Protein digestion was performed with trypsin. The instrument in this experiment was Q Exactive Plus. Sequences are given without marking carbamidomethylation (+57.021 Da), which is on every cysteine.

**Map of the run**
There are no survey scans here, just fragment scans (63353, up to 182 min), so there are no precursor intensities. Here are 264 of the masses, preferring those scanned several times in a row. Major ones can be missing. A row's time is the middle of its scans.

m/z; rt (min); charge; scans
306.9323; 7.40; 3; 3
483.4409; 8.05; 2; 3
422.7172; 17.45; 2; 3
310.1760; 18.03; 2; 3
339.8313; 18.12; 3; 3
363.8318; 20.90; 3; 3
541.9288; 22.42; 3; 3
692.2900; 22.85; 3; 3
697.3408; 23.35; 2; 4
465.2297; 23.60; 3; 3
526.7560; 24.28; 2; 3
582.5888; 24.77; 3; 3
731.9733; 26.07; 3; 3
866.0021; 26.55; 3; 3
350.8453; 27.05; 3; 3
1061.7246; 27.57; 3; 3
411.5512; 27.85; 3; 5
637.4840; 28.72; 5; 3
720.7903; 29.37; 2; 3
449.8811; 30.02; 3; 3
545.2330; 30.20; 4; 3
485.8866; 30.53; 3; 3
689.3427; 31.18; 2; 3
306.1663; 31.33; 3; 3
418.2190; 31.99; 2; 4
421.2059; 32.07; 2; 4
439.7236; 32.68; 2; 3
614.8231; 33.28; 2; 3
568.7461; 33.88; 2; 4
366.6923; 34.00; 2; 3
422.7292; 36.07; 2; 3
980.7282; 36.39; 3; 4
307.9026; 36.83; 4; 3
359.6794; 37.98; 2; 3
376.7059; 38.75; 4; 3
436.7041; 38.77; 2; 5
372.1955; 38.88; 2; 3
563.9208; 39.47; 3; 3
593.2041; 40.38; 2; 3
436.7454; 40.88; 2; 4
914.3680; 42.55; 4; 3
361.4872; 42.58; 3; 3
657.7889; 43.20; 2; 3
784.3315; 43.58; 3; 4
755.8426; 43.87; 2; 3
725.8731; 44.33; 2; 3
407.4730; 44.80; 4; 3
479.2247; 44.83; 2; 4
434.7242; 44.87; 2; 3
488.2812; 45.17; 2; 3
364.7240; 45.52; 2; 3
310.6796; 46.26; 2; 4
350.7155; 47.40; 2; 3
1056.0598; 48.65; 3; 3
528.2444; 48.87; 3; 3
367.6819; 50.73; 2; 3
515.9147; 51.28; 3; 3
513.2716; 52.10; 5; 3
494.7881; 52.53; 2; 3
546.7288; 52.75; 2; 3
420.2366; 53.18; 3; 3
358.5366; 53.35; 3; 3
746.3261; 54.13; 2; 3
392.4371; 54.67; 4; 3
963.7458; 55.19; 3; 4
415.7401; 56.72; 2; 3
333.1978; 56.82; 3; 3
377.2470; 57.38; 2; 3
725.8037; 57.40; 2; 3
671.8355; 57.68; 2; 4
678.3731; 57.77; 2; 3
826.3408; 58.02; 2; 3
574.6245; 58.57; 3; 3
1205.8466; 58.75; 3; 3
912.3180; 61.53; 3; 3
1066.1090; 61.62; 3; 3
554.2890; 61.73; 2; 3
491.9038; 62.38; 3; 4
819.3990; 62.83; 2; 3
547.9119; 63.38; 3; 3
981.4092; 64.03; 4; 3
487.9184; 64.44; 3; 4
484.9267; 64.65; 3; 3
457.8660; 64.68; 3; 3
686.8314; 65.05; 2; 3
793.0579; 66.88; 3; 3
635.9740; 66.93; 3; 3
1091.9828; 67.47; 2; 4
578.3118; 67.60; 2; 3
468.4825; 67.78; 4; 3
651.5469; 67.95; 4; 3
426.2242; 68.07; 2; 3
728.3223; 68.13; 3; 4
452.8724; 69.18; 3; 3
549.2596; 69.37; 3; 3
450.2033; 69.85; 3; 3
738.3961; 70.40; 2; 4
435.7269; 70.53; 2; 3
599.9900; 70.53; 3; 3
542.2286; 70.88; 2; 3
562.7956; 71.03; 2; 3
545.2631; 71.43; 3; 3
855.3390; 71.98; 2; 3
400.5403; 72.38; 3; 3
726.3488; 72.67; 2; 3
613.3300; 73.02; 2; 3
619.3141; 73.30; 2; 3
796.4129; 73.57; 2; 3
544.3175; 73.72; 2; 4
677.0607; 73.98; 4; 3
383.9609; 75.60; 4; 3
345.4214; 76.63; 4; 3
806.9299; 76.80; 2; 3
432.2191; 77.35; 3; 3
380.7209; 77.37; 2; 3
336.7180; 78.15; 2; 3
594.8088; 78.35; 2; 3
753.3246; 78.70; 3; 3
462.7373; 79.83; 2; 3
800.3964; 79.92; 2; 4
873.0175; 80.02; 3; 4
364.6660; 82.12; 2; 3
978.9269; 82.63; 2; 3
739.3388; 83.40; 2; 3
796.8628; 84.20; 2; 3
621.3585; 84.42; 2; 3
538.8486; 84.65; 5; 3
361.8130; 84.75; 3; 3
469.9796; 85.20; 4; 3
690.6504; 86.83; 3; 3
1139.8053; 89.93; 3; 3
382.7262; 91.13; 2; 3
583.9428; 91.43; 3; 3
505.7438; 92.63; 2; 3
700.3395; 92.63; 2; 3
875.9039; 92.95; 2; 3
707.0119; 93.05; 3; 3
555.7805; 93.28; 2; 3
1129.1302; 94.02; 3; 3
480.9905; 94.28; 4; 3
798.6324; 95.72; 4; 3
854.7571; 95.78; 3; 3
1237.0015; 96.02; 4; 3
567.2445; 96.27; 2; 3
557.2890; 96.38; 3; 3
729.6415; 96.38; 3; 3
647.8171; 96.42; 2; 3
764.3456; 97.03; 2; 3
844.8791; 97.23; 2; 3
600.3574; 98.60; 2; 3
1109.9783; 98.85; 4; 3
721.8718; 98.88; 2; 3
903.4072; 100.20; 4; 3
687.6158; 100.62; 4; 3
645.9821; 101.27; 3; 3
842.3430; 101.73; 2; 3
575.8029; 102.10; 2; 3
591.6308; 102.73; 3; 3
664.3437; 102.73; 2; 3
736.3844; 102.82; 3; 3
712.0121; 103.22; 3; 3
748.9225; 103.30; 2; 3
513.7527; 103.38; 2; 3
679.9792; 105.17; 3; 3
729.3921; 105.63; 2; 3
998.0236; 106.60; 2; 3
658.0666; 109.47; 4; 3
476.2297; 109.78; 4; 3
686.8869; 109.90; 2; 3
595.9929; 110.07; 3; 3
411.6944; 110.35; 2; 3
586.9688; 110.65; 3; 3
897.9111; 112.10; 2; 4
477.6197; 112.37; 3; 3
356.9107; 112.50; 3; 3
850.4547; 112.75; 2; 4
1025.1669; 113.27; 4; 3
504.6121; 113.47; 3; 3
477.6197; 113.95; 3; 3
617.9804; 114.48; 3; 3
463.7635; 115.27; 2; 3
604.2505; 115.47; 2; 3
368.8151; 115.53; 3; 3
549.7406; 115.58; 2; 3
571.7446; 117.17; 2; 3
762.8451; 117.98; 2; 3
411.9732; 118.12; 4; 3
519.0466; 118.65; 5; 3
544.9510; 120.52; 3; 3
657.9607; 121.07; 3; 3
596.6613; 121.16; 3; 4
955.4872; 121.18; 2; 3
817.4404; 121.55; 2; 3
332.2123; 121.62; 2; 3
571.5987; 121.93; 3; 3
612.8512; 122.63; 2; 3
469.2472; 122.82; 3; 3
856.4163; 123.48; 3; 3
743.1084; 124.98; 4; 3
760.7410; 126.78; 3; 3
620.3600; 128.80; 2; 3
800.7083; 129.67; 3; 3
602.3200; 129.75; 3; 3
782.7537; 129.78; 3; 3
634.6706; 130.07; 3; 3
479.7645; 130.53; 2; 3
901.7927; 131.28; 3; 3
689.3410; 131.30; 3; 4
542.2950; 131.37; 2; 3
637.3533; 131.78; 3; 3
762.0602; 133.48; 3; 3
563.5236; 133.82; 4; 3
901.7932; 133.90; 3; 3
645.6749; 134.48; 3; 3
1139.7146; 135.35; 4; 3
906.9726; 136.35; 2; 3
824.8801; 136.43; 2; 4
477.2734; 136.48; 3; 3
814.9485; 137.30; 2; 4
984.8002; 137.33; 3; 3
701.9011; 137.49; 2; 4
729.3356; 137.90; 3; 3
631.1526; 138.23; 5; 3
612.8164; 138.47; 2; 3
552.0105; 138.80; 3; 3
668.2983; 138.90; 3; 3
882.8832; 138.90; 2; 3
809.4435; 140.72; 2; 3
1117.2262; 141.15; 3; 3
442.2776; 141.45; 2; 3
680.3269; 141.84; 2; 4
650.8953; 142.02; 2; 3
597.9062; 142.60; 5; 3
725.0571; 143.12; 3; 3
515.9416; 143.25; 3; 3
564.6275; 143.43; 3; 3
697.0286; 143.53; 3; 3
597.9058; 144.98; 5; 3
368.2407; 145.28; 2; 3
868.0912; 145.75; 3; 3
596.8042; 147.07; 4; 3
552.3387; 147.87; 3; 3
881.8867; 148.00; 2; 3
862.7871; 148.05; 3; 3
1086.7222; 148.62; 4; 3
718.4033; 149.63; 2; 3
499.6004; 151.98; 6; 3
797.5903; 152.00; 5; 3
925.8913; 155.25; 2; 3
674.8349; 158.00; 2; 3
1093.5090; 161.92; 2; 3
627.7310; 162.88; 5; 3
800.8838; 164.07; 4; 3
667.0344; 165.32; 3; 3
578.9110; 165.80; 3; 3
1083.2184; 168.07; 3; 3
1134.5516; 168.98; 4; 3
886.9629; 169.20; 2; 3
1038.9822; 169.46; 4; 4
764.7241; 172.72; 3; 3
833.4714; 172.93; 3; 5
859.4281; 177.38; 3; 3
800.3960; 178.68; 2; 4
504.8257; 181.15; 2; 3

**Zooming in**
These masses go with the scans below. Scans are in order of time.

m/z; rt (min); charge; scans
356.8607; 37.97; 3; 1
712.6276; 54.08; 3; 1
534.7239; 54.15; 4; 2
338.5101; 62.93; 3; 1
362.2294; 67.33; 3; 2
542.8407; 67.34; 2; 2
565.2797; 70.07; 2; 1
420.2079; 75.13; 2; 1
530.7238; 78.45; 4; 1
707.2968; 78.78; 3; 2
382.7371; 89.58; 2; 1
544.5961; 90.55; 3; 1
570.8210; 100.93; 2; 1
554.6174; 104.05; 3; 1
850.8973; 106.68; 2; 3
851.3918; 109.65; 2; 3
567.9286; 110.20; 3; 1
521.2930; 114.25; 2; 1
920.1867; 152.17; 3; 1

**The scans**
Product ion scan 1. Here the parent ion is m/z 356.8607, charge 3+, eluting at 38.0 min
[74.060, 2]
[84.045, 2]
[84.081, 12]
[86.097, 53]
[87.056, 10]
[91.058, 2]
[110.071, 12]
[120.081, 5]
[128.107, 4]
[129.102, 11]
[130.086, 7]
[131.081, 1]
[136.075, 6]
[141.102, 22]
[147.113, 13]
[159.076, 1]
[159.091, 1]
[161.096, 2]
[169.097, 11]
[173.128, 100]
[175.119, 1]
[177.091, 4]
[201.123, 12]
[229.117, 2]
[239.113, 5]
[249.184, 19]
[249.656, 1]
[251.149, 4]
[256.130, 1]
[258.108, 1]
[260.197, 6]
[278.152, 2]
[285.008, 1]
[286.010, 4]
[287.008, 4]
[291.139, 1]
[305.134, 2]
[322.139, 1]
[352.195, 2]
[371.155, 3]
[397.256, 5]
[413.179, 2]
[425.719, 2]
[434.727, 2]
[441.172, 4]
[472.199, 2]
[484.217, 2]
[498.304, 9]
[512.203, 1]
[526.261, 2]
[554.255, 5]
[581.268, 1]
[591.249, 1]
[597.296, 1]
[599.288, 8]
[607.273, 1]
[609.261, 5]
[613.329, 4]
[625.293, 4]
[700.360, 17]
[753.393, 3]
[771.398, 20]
Peak assignments: 74.060 = y1 2+, 84.081 = Imm-K-NH3, 86.097 = Imm-L/I, 110.071 = Imm-H, 129.102 = y1-H2O, 130.086 = y1-NH3, 131.081 = int(AS-CO), 141.102 = int(PA-CO), 147.113 = y1, 159.076 = int(AS), 169.097 = int(PA), 173.128 = a2, 201.123 = b2, 239.113 = int(TH), 249.656 = y4 2+, 251.149 = int(HL), 256.130 = int(PAS), 260.197 = y2, 352.195 = int(THL), 371.155 = int(PASD), 397.256 = y3, 425.719 = y8-H2O 2+, 434.727 = y8 2+, 441.172 = int(SDTH), 498.304 = y4, 609.261 = int(PASDTH), 613.329 = y5, 700.360 = y6, 753.393 = y7-H2O, 771.398 = y7
Proposed peptide: SLPASDTHLK [99%]

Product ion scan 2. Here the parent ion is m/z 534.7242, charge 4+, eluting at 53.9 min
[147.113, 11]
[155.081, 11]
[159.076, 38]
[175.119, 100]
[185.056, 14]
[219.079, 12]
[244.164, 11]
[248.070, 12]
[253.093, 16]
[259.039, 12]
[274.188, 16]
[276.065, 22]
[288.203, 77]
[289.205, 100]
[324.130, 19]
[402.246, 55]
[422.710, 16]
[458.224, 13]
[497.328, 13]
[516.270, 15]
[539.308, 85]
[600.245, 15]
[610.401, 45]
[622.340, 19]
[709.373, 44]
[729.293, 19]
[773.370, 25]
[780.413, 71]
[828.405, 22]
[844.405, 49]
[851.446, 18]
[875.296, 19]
Peak assignments: 159.076 = int(AS), 175.119 = y1, 219.079 = int(M(+15.99)A), 248.070 = a2, 253.093 = int(DH), 274.188 = y2, 276.065 = b2, 324.130 = int(ADH), 402.246 = y3, 422.710 = y7 2+, 458.224 = y8 2+, 539.308 = y4, 622.340 = y5-CH4SO, 709.373 = y6-CH4SO, 773.370 = y6, 780.413 = y7-CH4SO, 844.405 = y7, 851.446 = y8-CH4SO, 875.296 = b7
Proposed peptide: DCADHFEQM(+15.99)AAASM(+15.99)HQVR [99%]

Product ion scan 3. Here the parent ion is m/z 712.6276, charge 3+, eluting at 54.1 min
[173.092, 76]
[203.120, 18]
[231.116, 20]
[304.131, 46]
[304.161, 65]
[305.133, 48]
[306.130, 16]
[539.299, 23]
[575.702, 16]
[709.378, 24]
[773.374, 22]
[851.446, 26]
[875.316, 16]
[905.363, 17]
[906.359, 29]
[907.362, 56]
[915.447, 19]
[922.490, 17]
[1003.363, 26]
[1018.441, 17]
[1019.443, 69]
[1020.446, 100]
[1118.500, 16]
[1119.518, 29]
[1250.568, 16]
Peak assignments: 539.299 = y4, 575.702 = b9 2+, 709.378 = y6-CH4SO, 773.374 = y6, 851.446 = y8-CH4SO, 915.447 = y8, 922.490 = y9-CH4SO, 1003.363 = b8
Proposed peptide: DCADHFEQM(+15.99)AAASM(+15.99)HQVR [90%]

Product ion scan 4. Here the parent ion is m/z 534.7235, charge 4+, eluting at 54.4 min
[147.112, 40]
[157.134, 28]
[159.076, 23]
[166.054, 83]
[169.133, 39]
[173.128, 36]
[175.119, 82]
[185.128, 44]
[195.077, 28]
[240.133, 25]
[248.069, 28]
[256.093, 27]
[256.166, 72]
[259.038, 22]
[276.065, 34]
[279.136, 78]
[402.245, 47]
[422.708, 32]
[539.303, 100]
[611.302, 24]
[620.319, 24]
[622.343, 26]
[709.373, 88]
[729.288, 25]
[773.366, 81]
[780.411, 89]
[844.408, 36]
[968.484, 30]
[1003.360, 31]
Same precursor as scan 2. The peaks in common include that scan's b2, y1, y3, y4, y6, y7 and y7 2+.
Peak assignments: 175.119 = y1, 248.069 = a2, 276.065 = b2, 402.245 = y3, 422.708 = y7 2+, 539.303 = y4, 622.343 = y5-CH4SO, 709.373 = y6-CH4SO, 773.366 = y6, 780.411 = y7-CH4SO, 844.408 = y7, 1003.360 = b8
Proposed peptide: DCADHFEQM(+15.99)AAASM(+15.99)HQVR [90%]

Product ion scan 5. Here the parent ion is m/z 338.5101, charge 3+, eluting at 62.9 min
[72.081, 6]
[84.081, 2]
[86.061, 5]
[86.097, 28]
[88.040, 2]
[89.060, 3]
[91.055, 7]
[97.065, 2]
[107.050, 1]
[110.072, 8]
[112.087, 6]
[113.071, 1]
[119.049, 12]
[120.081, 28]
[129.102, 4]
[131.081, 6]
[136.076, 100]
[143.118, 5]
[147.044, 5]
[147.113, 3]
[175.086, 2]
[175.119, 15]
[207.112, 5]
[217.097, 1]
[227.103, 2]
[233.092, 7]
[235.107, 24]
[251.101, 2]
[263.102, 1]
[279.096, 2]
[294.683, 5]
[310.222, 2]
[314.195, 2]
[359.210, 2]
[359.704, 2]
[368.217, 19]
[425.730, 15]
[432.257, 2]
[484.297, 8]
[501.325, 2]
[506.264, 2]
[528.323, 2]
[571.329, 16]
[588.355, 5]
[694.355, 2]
Peak assignments: 86.097 = Imm-L/I, 88.040 = Imm-D, 112.087 = Imm-R-NH3, 120.081 = Imm-F, 136.076 = Imm-Y, 175.119 = y1, 207.112 = int(FS-CO), 217.097 = int(FS-H2O), 235.107 = int(FS), 251.101 = a2, 263.102 = int(DF), 279.096 = b2, 294.683 = y5 2+, 314.195 = y2-NH3, 359.210 = y6-H2O 2+, 359.704 = y6-NH3 2+, 368.217 = y6 2+, 425.730 = y7 2+, 484.297 = y4-NH3, 501.325 = y4, 571.329 = y5-NH3, 588.355 = y5
Proposed peptide: YDFSGLRR [99%]

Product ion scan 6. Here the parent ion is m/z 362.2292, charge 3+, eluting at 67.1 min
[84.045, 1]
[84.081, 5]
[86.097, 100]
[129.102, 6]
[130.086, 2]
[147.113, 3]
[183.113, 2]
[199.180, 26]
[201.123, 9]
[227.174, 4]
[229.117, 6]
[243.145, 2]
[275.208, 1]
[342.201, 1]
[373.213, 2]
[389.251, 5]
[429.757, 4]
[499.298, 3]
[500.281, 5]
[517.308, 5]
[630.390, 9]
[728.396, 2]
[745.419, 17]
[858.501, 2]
Peak assignments: 84.045 = Imm-Q-NH3, 84.081 = Imm-K-NH3, 86.097 = Imm-L/I, 129.102 = y1-H2O, 130.086 = y1-NH3, 147.113 = y1, 199.180 = a2, 201.123 = int(LD-CO), 227.174 = b2, 229.117 = int(LD), 243.145 = int(NK), 275.208 = y2, 342.201 = int(ILD), 373.213 = y6 2+, 389.251 = y3, 429.757 = y7 2+, 499.298 = y4-H2O, 500.281 = y4-NH3, 517.308 = y4, 630.390 = y5, 728.396 = y6-NH3, 745.419 = y6, 858.501 = y7
Proposed peptide: LILDIQNKK [99%]

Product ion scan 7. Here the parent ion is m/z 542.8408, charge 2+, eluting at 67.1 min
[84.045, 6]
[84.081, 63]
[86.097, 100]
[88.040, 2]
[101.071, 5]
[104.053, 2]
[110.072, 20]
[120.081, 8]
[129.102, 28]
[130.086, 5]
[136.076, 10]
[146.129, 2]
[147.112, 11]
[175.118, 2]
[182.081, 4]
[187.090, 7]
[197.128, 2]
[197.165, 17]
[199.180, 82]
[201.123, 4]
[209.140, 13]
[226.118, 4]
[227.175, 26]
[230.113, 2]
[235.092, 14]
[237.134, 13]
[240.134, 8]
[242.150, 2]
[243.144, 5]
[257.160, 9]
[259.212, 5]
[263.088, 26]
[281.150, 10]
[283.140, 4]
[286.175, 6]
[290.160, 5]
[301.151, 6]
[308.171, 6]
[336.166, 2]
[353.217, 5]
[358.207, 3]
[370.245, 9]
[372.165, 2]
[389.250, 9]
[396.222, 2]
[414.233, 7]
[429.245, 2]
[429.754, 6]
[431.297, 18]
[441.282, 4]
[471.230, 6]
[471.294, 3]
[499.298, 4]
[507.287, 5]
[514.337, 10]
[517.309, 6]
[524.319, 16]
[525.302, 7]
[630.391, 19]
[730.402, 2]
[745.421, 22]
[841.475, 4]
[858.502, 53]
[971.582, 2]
Same neutral mass as scan 6, at another charge and at about the same time. Recurring here: that scan's b2, y1, y3, y4, y5, y6, y7 and y7 2+.
Peak assignments: 84.045 = Imm-Q-NH3, 84.081 = Imm-K-NH3, 86.097 = Imm-L/I, 88.040 = Imm-D, 101.071 = Imm-Q, 129.102 = y1-H2O, 130.086 = y1-NH3, 147.112 = y1, 199.180 = a2, 227.175 = b2, 242.150 = int(IQ), 243.144 = int(NK), 389.250 = y3, 429.754 = y7 2+, 499.298 = y4-H2O, 517.309 = y4, 630.391 = y5, 745.421 = y6, 841.475 = y7-NH3, 858.502 = y7, 971.582 = y8
Proposed peptide: LILDIQNKK [99%]

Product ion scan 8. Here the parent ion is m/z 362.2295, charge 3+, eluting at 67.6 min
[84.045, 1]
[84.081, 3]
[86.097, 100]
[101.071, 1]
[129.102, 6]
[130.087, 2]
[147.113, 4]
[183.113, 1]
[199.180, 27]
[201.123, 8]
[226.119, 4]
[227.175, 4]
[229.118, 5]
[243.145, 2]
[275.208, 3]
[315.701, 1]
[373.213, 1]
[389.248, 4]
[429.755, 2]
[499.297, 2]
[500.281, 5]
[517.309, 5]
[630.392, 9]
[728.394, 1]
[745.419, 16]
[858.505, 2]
The same neutral mass as scan 7, at another charge. The peaks in common include scan 7's b2, y1, y3, y4, y5, y6, y7 and y7 2+.
Peak assignments: 84.045 = Imm-Q-NH3, 84.081 = Imm-K-NH3, 86.097 = Imm-L/I, 101.071 = Imm-Q, 129.102 = y1-H2O, 130.087 = y1-NH3, 147.113 = y1, 199.180 = a2, 201.123 = int(LD-CO), 227.175 = b2, 229.118 = int(LD), 243.145 = int(NK), 275.208 = y2, 315.701 = y5 2+, 373.213 = y6 2+, 389.248 = y3, 429.755 = y7 2+, 499.297 = y4-H2O, 500.281 = y4-NH3, 517.309 = y4, 630.392 = y5, 728.394 = y6-NH3, 745.419 = y6, 858.505 = y7
Proposed peptide: LILDIQNKK [99%]

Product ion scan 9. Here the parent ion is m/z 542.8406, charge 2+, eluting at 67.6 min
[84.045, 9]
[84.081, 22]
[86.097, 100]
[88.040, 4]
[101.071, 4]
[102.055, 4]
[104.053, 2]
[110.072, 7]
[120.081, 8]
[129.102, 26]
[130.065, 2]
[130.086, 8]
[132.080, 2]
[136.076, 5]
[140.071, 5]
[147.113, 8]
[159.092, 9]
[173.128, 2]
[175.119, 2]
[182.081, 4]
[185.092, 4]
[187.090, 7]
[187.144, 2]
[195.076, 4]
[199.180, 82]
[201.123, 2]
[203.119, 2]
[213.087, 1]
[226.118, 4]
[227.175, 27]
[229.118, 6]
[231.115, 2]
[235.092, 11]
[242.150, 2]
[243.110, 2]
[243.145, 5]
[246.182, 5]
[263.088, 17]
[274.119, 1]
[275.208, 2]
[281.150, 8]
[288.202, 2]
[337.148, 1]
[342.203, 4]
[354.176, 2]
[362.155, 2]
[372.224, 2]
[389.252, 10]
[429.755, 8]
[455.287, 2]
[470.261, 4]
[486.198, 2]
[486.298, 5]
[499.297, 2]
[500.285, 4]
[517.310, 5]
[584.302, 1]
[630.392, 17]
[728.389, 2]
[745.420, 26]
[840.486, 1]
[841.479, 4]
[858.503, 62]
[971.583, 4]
The same neutral mass as scan 8, at another charge and at about the same time. Shared peaks include scan 8's y1, y2, y3, y4, y5, y6, y7 and y7 2+.
Peak assignments: 84.045 = Imm-Q-NH3, 84.081 = Imm-K-NH3, 86.097 = Imm-L/I, 88.040 = Imm-D, 101.071 = Imm-Q, 129.102 = y1-H2O, 130.086 = y1-NH3, 147.113 = y1, 199.180 = a2, 201.123 = int(LD-CO), 227.175 = b2, 229.118 = int(LD), 242.150 = int(IQ), 243.110 = int(QN), 243.145 = int(NK), 275.208 = y2, 342.203 = int(ILD), 372.224 = y3-NH3, 389.252 = y3, 429.755 = y7 2+, 455.287 = b4, 470.261 = int(LDIQ), 486.298 = y8 2+, 499.297 = y4-H2O, 500.285 = y4-NH3, 517.310 = y4, 630.392 = y5, 728.389 = y6-NH3, 745.420 = y6, 841.479 = y7-NH3, 858.503 = y7, 971.583 = y8
Proposed peptide: LILDIQNKK [99%]

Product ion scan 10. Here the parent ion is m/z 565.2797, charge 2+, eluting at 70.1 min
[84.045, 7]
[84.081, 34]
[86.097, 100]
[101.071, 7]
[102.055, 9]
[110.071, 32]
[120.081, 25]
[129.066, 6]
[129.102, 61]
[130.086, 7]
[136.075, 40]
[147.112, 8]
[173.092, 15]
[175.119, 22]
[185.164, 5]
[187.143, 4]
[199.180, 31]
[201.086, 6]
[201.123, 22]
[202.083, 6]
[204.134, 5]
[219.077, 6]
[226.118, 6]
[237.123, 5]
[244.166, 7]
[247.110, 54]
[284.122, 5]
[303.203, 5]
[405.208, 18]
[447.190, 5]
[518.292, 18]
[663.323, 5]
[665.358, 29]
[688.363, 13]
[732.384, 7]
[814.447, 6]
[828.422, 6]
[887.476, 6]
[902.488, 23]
Peak assignments: 84.045 = Imm-E-H2O, 84.081 = Imm-K-NH3, 86.097 = Imm-L/I, 102.055 = a1, 120.081 = Imm-F, 129.102 = y1-H2O, 130.086 = y1-NH3, 136.075 = Imm-Y, 147.112 = y1, 173.092 = a2, 201.086 = b2, 201.123 = int(LS), 284.122 = b3-H2O, 405.208 = y4, 447.190 = b4-H2O, 518.292 = y5, 665.358 = y6, 828.422 = y7
Proposed peptide: EATYFLSGNK [99%]

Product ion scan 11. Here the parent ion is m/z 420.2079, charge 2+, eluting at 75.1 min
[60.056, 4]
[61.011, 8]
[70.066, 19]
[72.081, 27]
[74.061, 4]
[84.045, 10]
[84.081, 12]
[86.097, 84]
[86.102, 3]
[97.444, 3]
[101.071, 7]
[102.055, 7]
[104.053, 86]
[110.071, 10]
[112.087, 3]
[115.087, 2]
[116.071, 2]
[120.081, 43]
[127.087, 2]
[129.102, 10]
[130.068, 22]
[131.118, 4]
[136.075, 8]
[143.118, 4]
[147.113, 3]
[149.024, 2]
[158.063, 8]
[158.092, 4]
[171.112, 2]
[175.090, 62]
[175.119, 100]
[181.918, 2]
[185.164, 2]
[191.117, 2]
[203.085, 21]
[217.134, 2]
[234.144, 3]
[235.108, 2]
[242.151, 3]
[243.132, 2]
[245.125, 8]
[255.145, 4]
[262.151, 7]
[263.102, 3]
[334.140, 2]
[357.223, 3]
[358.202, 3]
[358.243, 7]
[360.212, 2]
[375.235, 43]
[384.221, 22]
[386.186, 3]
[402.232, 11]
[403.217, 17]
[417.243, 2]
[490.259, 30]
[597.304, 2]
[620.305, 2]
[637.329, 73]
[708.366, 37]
Peak assignments: 86.097 = Imm-L/I, 104.053 = Imm-M, 112.087 = Imm-R-NH3, 120.081 = Imm-F, 158.092 = y1-NH3, 175.090 = a2, 175.119 = y1, 203.085 = b2, 235.108 = int(FD-CO), 245.125 = y2-NH3, 262.151 = y2, 263.102 = int(FD), 334.140 = int(AFD), 357.223 = y3-H2O, 375.235 = y3, 490.259 = y4, 620.305 = y5-NH3, 637.329 = y5, 708.366 = y6
Proposed peptide: MAFDISR [99%]

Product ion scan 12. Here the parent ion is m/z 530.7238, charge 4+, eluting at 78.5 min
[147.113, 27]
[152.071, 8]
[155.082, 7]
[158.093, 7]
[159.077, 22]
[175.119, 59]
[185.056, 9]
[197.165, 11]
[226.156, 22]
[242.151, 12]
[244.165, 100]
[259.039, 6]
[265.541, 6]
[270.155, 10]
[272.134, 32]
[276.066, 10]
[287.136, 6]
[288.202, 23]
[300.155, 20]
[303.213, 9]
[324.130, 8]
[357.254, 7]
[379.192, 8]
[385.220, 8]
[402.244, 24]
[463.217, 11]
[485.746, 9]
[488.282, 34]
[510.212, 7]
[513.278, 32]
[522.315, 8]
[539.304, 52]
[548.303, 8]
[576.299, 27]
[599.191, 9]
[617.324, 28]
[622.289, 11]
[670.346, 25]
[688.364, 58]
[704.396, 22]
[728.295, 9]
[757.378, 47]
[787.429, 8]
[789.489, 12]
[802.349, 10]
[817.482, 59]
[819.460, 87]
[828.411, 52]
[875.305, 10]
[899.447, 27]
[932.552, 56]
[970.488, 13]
Compared with scan 3, the neutral mass is about 15.99 Da lighter. Recurring here: that scan's y4. Shifted by that mass: that scan's y6 to 757.378, y8 to 899.447.
Peak assignments: 158.093 = y1-NH3, 175.119 = y1, 270.155 = y4 2+, 276.066 = b2, 324.130 = int(ADH), 379.192 = y6 2+, 385.220 = y3-NH3, 402.244 = y3, 485.746 = y9 2+, 539.304 = y4, 599.191 = b5, 670.346 = y5, 757.378 = y6, 828.411 = y7, 875.305 = b7, 899.447 = y8, 970.488 = y9
Proposed peptide: DCADHFEQM(+15.99)AAASMHQVR [99%]

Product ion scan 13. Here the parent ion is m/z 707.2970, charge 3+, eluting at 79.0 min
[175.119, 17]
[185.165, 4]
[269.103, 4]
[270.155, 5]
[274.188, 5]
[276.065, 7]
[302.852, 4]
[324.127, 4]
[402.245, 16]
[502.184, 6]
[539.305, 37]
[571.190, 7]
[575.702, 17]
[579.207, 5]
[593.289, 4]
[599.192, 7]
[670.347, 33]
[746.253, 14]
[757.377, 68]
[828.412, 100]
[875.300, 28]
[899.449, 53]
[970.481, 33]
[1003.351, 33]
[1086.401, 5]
The same neutral mass as scan 12, in a different charge state. Shared peaks include scan 12's y3, y4, y4 2+, y5, y6, y7, y8 and y9.
Peak assignments: 175.119 = y1, 270.155 = y4 2+, 274.188 = y2, 276.065 = b2, 324.127 = int(ADH), 402.245 = y3, 502.184 = b8 2+, 539.305 = y4, 571.190 = a5, 575.702 = b9 2+, 599.192 = b5, 670.347 = y5, 746.253 = b6, 757.377 = y6, 828.412 = y7, 875.300 = b7, 899.449 = y8, 970.481 = y9, 1003.351 = b8, 1086.401 = b9-CH4SO
Proposed peptide: DCADHFEQM(+15.99)AAASMHQVR [99%]

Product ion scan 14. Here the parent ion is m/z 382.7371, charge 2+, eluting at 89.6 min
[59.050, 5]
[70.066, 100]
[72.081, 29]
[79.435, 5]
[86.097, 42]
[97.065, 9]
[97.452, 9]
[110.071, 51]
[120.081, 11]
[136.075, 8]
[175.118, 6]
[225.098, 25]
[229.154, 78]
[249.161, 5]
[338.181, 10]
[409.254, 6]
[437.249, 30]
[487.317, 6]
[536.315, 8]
Peak assignments: 70.066 = Imm-P, 72.081 = Imm-V, 86.097 = Imm-L/I, 110.071 = Imm-H, 225.098 = b2, 229.154 = y2, 338.181 = b3, 409.254 = a4, 437.249 = b4, 536.315 = b5
Proposed peptide: HSIVVPL [90%]

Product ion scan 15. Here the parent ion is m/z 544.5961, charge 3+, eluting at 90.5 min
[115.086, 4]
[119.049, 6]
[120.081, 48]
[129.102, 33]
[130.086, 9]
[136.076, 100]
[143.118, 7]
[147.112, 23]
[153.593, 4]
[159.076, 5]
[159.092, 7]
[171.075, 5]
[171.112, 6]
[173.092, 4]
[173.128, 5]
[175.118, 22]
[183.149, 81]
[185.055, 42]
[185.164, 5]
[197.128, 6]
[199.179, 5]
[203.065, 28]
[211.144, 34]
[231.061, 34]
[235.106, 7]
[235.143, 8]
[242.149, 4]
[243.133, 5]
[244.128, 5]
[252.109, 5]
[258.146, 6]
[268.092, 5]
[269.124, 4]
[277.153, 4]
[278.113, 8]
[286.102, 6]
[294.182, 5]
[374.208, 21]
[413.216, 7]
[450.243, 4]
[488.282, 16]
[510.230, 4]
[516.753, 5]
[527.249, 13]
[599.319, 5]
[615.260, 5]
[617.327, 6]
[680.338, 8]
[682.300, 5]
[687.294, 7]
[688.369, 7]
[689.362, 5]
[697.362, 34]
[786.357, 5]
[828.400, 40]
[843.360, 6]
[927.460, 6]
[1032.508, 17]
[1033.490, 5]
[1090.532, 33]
Peak assignments: 129.102 = y1-H2O, 130.086 = y1-NH3, 136.076 = Imm-Y, 143.118 = int(GI-CO), 147.112 = y1, 171.112 = int(GI), 183.149 = int(PI-CO), 203.065 = a2, 211.144 = int(PI), 231.061 = b2, 252.109 = int(NH), 258.146 = y2-H2O, 277.153 = int(IY), 374.208 = int(PIY), 413.216 = y3, 510.230 = y4-NH3, 527.249 = y4, 680.338 = y6-NH3, 687.294 = b6-H2O, 697.362 = y6, 786.357 = b7-H2O, 828.400 = y7, 927.460 = y8, 1090.532 = y9
Proposed peptide: DDTPIYVMGINHEK [99%]

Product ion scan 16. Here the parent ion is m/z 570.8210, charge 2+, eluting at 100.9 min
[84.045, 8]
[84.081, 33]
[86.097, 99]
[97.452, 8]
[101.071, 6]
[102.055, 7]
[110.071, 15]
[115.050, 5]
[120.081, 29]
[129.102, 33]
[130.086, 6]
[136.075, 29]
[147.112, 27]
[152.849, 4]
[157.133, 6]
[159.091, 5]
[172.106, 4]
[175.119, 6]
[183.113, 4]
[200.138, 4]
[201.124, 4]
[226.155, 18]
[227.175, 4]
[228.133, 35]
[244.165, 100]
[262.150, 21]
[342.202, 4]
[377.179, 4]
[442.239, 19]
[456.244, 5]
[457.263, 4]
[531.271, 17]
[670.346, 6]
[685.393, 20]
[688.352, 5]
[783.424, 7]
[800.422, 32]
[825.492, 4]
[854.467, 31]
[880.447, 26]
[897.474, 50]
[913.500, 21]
Peak assignments: 84.081 = Imm-K-NH3, 86.097 = Imm-L/I, 115.050 = b1, 129.102 = y1-H2O, 130.086 = y1-NH3, 147.112 = y1, 200.138 = a2, 226.155 = y2-H2O, 227.175 = int(LL), 228.133 = b2, 244.165 = y2, 342.202 = int(LLD), 442.239 = int(DIGR), 456.244 = b4, 685.393 = y6, 800.422 = y7, 880.447 = b8-NH3, 897.474 = b8, 913.500 = y8
Proposed peptide: (+43.01)-ALLDIGRDPK [85%]

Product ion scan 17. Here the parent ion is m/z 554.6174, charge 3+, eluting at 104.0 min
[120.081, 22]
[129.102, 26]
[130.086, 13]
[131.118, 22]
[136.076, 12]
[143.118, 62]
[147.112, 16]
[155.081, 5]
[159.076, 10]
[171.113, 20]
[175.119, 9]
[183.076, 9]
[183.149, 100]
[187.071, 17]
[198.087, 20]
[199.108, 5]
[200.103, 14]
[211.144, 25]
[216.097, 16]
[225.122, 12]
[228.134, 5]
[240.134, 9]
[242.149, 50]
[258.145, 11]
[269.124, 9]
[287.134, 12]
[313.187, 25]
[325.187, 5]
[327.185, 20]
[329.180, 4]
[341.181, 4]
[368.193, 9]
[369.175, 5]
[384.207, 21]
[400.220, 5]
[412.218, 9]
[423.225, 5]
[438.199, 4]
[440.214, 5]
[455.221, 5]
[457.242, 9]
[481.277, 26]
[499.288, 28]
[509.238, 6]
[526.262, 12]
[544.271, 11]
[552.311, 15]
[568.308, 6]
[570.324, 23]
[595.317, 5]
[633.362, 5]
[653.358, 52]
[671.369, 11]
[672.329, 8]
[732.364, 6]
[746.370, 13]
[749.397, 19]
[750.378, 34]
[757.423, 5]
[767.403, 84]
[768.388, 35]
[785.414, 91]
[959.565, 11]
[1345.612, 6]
Peak assignments: 120.081 = Imm-F, 129.102 = y1-H2O, 130.086 = y1-NH3, 143.118 = a2, 147.112 = y1, 171.113 = b2, 228.134 = b3, 258.145 = y2-H2O, 423.225 = y3, 633.362 = y5, 746.370 = y13 2+, 959.565 = y8
Proposed peptide: GLGEADCGLRPLFEK [80%]

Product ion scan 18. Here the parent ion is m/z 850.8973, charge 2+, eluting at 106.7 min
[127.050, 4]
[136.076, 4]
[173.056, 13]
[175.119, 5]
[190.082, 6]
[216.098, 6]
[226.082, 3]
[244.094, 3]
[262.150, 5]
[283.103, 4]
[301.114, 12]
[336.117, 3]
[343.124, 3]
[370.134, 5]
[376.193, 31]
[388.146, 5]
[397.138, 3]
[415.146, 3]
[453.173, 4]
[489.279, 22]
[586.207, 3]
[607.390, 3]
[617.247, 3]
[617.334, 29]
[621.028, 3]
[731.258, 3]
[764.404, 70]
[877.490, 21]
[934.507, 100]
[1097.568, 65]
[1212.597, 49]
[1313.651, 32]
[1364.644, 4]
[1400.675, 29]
Peak assignments: 136.076 = Imm-Y, 173.056 = b2, 175.119 = y1, 216.098 = int(QS), 244.094 = int(DQ), 262.150 = y2, 283.103 = b3-H2O, 301.114 = b3, 336.117 = int(DYG), 370.134 = b4-H2O, 376.193 = y3, 388.146 = b4, 489.279 = y4, 586.207 = b6-H2O, 617.334 = y5, 764.404 = y6, 877.490 = y7, 934.507 = y8, 1097.568 = y9, 1212.597 = y10, 1313.651 = y11, 1400.675 = y12
Proposed peptide: GDQSTDYGIFQINSR [99%]

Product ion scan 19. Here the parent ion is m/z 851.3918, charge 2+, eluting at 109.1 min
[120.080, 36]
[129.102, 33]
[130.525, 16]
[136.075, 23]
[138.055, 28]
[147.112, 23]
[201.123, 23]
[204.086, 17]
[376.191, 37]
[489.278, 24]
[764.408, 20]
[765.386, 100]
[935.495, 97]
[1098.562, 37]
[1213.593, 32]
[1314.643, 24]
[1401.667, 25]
Compared with scan 18, the neutral mass is about 0.99 Da heavier. Shared peaks include scan 18's y3 and y4. Shifted by that mass: that scan's y6 to 765.386, y8 to 935.495, y9 to 1098.562, y10 to 1213.593, y11 to 1314.643.
Peak assignments: 120.080 = Imm-F, 136.075 = Imm-Y, 376.191 = y3, 489.278 = y4, 765.386 = y6, 935.495 = y8, 1098.562 = y9, 1213.593 = y10, 1314.643 = y11, 1401.667 = y12
Proposed peptide: GDQSTDYGIFQ(+0.98)INSR [90%]

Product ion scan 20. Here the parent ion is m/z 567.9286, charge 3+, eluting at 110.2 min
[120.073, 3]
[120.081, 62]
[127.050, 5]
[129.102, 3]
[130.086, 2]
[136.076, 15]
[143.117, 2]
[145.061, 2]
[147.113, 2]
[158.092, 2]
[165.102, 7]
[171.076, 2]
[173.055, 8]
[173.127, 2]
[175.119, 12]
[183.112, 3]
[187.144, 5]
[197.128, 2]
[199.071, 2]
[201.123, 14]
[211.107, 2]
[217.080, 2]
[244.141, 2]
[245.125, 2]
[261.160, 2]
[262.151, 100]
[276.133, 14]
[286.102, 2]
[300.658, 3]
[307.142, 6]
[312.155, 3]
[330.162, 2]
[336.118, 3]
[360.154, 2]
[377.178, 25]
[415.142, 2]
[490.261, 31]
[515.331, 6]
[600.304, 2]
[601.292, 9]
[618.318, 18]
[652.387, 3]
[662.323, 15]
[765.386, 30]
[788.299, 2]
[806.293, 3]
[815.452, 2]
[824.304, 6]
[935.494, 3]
Against scan 18, this peptide measures about 0.98 Da heavier. The peaks in common include scan 18's b2, y1 and y2. Shifted by that mass: that scan's y3 to 377.178, y4 to 490.261, y5 to 618.318, y6 to 765.386, y8 to 935.494.
Peak assignments: 120.081 = Imm-F, 136.076 = Imm-Y, 145.061 = a2, 158.092 = y1-NH3, 173.055 = b2, 175.119 = y1, 199.071 = int(TD-H2O), 217.080 = int(TD), 244.141 = y2-H2O, 245.125 = y2-NH3, 261.160 = int(IF), 262.151 = y2, 276.133 = int(FQ), 300.658 = y5-H2O 2+, 336.118 = int(DYG), 360.154 = y3-NH3, 377.178 = y3, 490.261 = y4, 600.304 = y5-H2O, 601.292 = y5-NH3, 618.318 = y5, 765.386 = y6, 806.293 = b8-H2O, 824.304 = b8, 935.494 = y8
Proposed peptide: GDQSTDYGIFQIN(+0.98)SR [99%]

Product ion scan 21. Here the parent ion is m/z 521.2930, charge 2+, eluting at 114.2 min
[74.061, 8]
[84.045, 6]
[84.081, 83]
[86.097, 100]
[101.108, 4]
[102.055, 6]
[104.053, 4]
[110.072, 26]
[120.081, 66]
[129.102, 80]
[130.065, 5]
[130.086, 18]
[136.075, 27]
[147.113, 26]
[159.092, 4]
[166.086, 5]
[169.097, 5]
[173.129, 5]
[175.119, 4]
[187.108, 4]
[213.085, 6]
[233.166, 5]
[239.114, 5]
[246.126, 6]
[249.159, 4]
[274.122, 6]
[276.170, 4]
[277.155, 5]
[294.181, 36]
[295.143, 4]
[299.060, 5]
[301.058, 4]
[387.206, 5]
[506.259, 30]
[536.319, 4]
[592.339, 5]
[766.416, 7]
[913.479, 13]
Peak assignments: 84.081 = Imm-K-NH3, 86.097 = Imm-L/I, 101.108 = a1, 120.081 = Imm-F, 129.102 = y1-H2O, 130.086 = y1-NH3, 147.113 = y1, 213.085 = int(PD), 276.170 = b2, 277.155 = y2-NH3, 294.181 = y2, 295.143 = int(FF), 506.259 = y4, 536.319 = b4, 766.416 = y6, 913.479 = y7
Proposed peptide: KFFLPDFK [99%]

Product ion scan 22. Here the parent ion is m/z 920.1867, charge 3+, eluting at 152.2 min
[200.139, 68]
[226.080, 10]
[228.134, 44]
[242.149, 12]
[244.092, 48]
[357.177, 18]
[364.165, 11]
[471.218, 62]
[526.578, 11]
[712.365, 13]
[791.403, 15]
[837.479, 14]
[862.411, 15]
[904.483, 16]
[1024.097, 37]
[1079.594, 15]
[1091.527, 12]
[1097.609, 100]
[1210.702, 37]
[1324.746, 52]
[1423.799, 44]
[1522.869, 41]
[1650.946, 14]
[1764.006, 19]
Peak assignments: 200.139 = a2, 226.080 = int(NE-H2O), 228.134 = b2, 242.149 = int(IQ), 244.092 = int(NE), 357.177 = int(INE), 471.218 = b4, 712.365 = b6, 791.403 = b7-H2O, 1024.097 = y18 2+, 1079.594 = y9-H2O, 1097.609 = y9, 1210.702 = y10, 1324.746 = y11, 1423.799 = y12, 1522.869 = y13, 1650.946 = y14, 1764.006 = y15
Proposed peptide: NINEIQPSVLQVVNLPIVERPVCK [90%]

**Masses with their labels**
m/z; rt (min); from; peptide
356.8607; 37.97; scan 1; SLPASDTHLK
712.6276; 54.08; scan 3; DCADHFEQM(+15.99)AAASM(+15.99)HQVR
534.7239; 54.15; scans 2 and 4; DCADHFEQM(+15.99)AAASM(+15.99)HQVR
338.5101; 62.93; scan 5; YDFSGLRR
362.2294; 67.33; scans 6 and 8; LILDIQNKK
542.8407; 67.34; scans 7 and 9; LILDIQNKK
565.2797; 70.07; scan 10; EATYFLSGNK
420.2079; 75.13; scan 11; MAFDISR
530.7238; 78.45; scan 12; DCADHFEQM(+15.99)AAASMHQVR
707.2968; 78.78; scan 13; DCADHFEQM(+15.99)AAASMHQVR
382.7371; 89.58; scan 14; HSIVVPL
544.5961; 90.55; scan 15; DDTPIYVMGINHEK
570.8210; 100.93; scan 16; (+43.01)-ALLDIGRDPK
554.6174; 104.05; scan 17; GLGEADCGLRPLFEK (uncertain)
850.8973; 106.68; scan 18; GDQSTDYGIFQINSR
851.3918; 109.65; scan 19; GDQSTDYGIFQ(+0.98)INSR
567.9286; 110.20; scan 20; GDQSTDYGIFQIN(+0.98)SR
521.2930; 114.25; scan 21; KFFLPDFK
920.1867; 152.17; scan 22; NINEIQPSVLQVVNLPIVERPVCK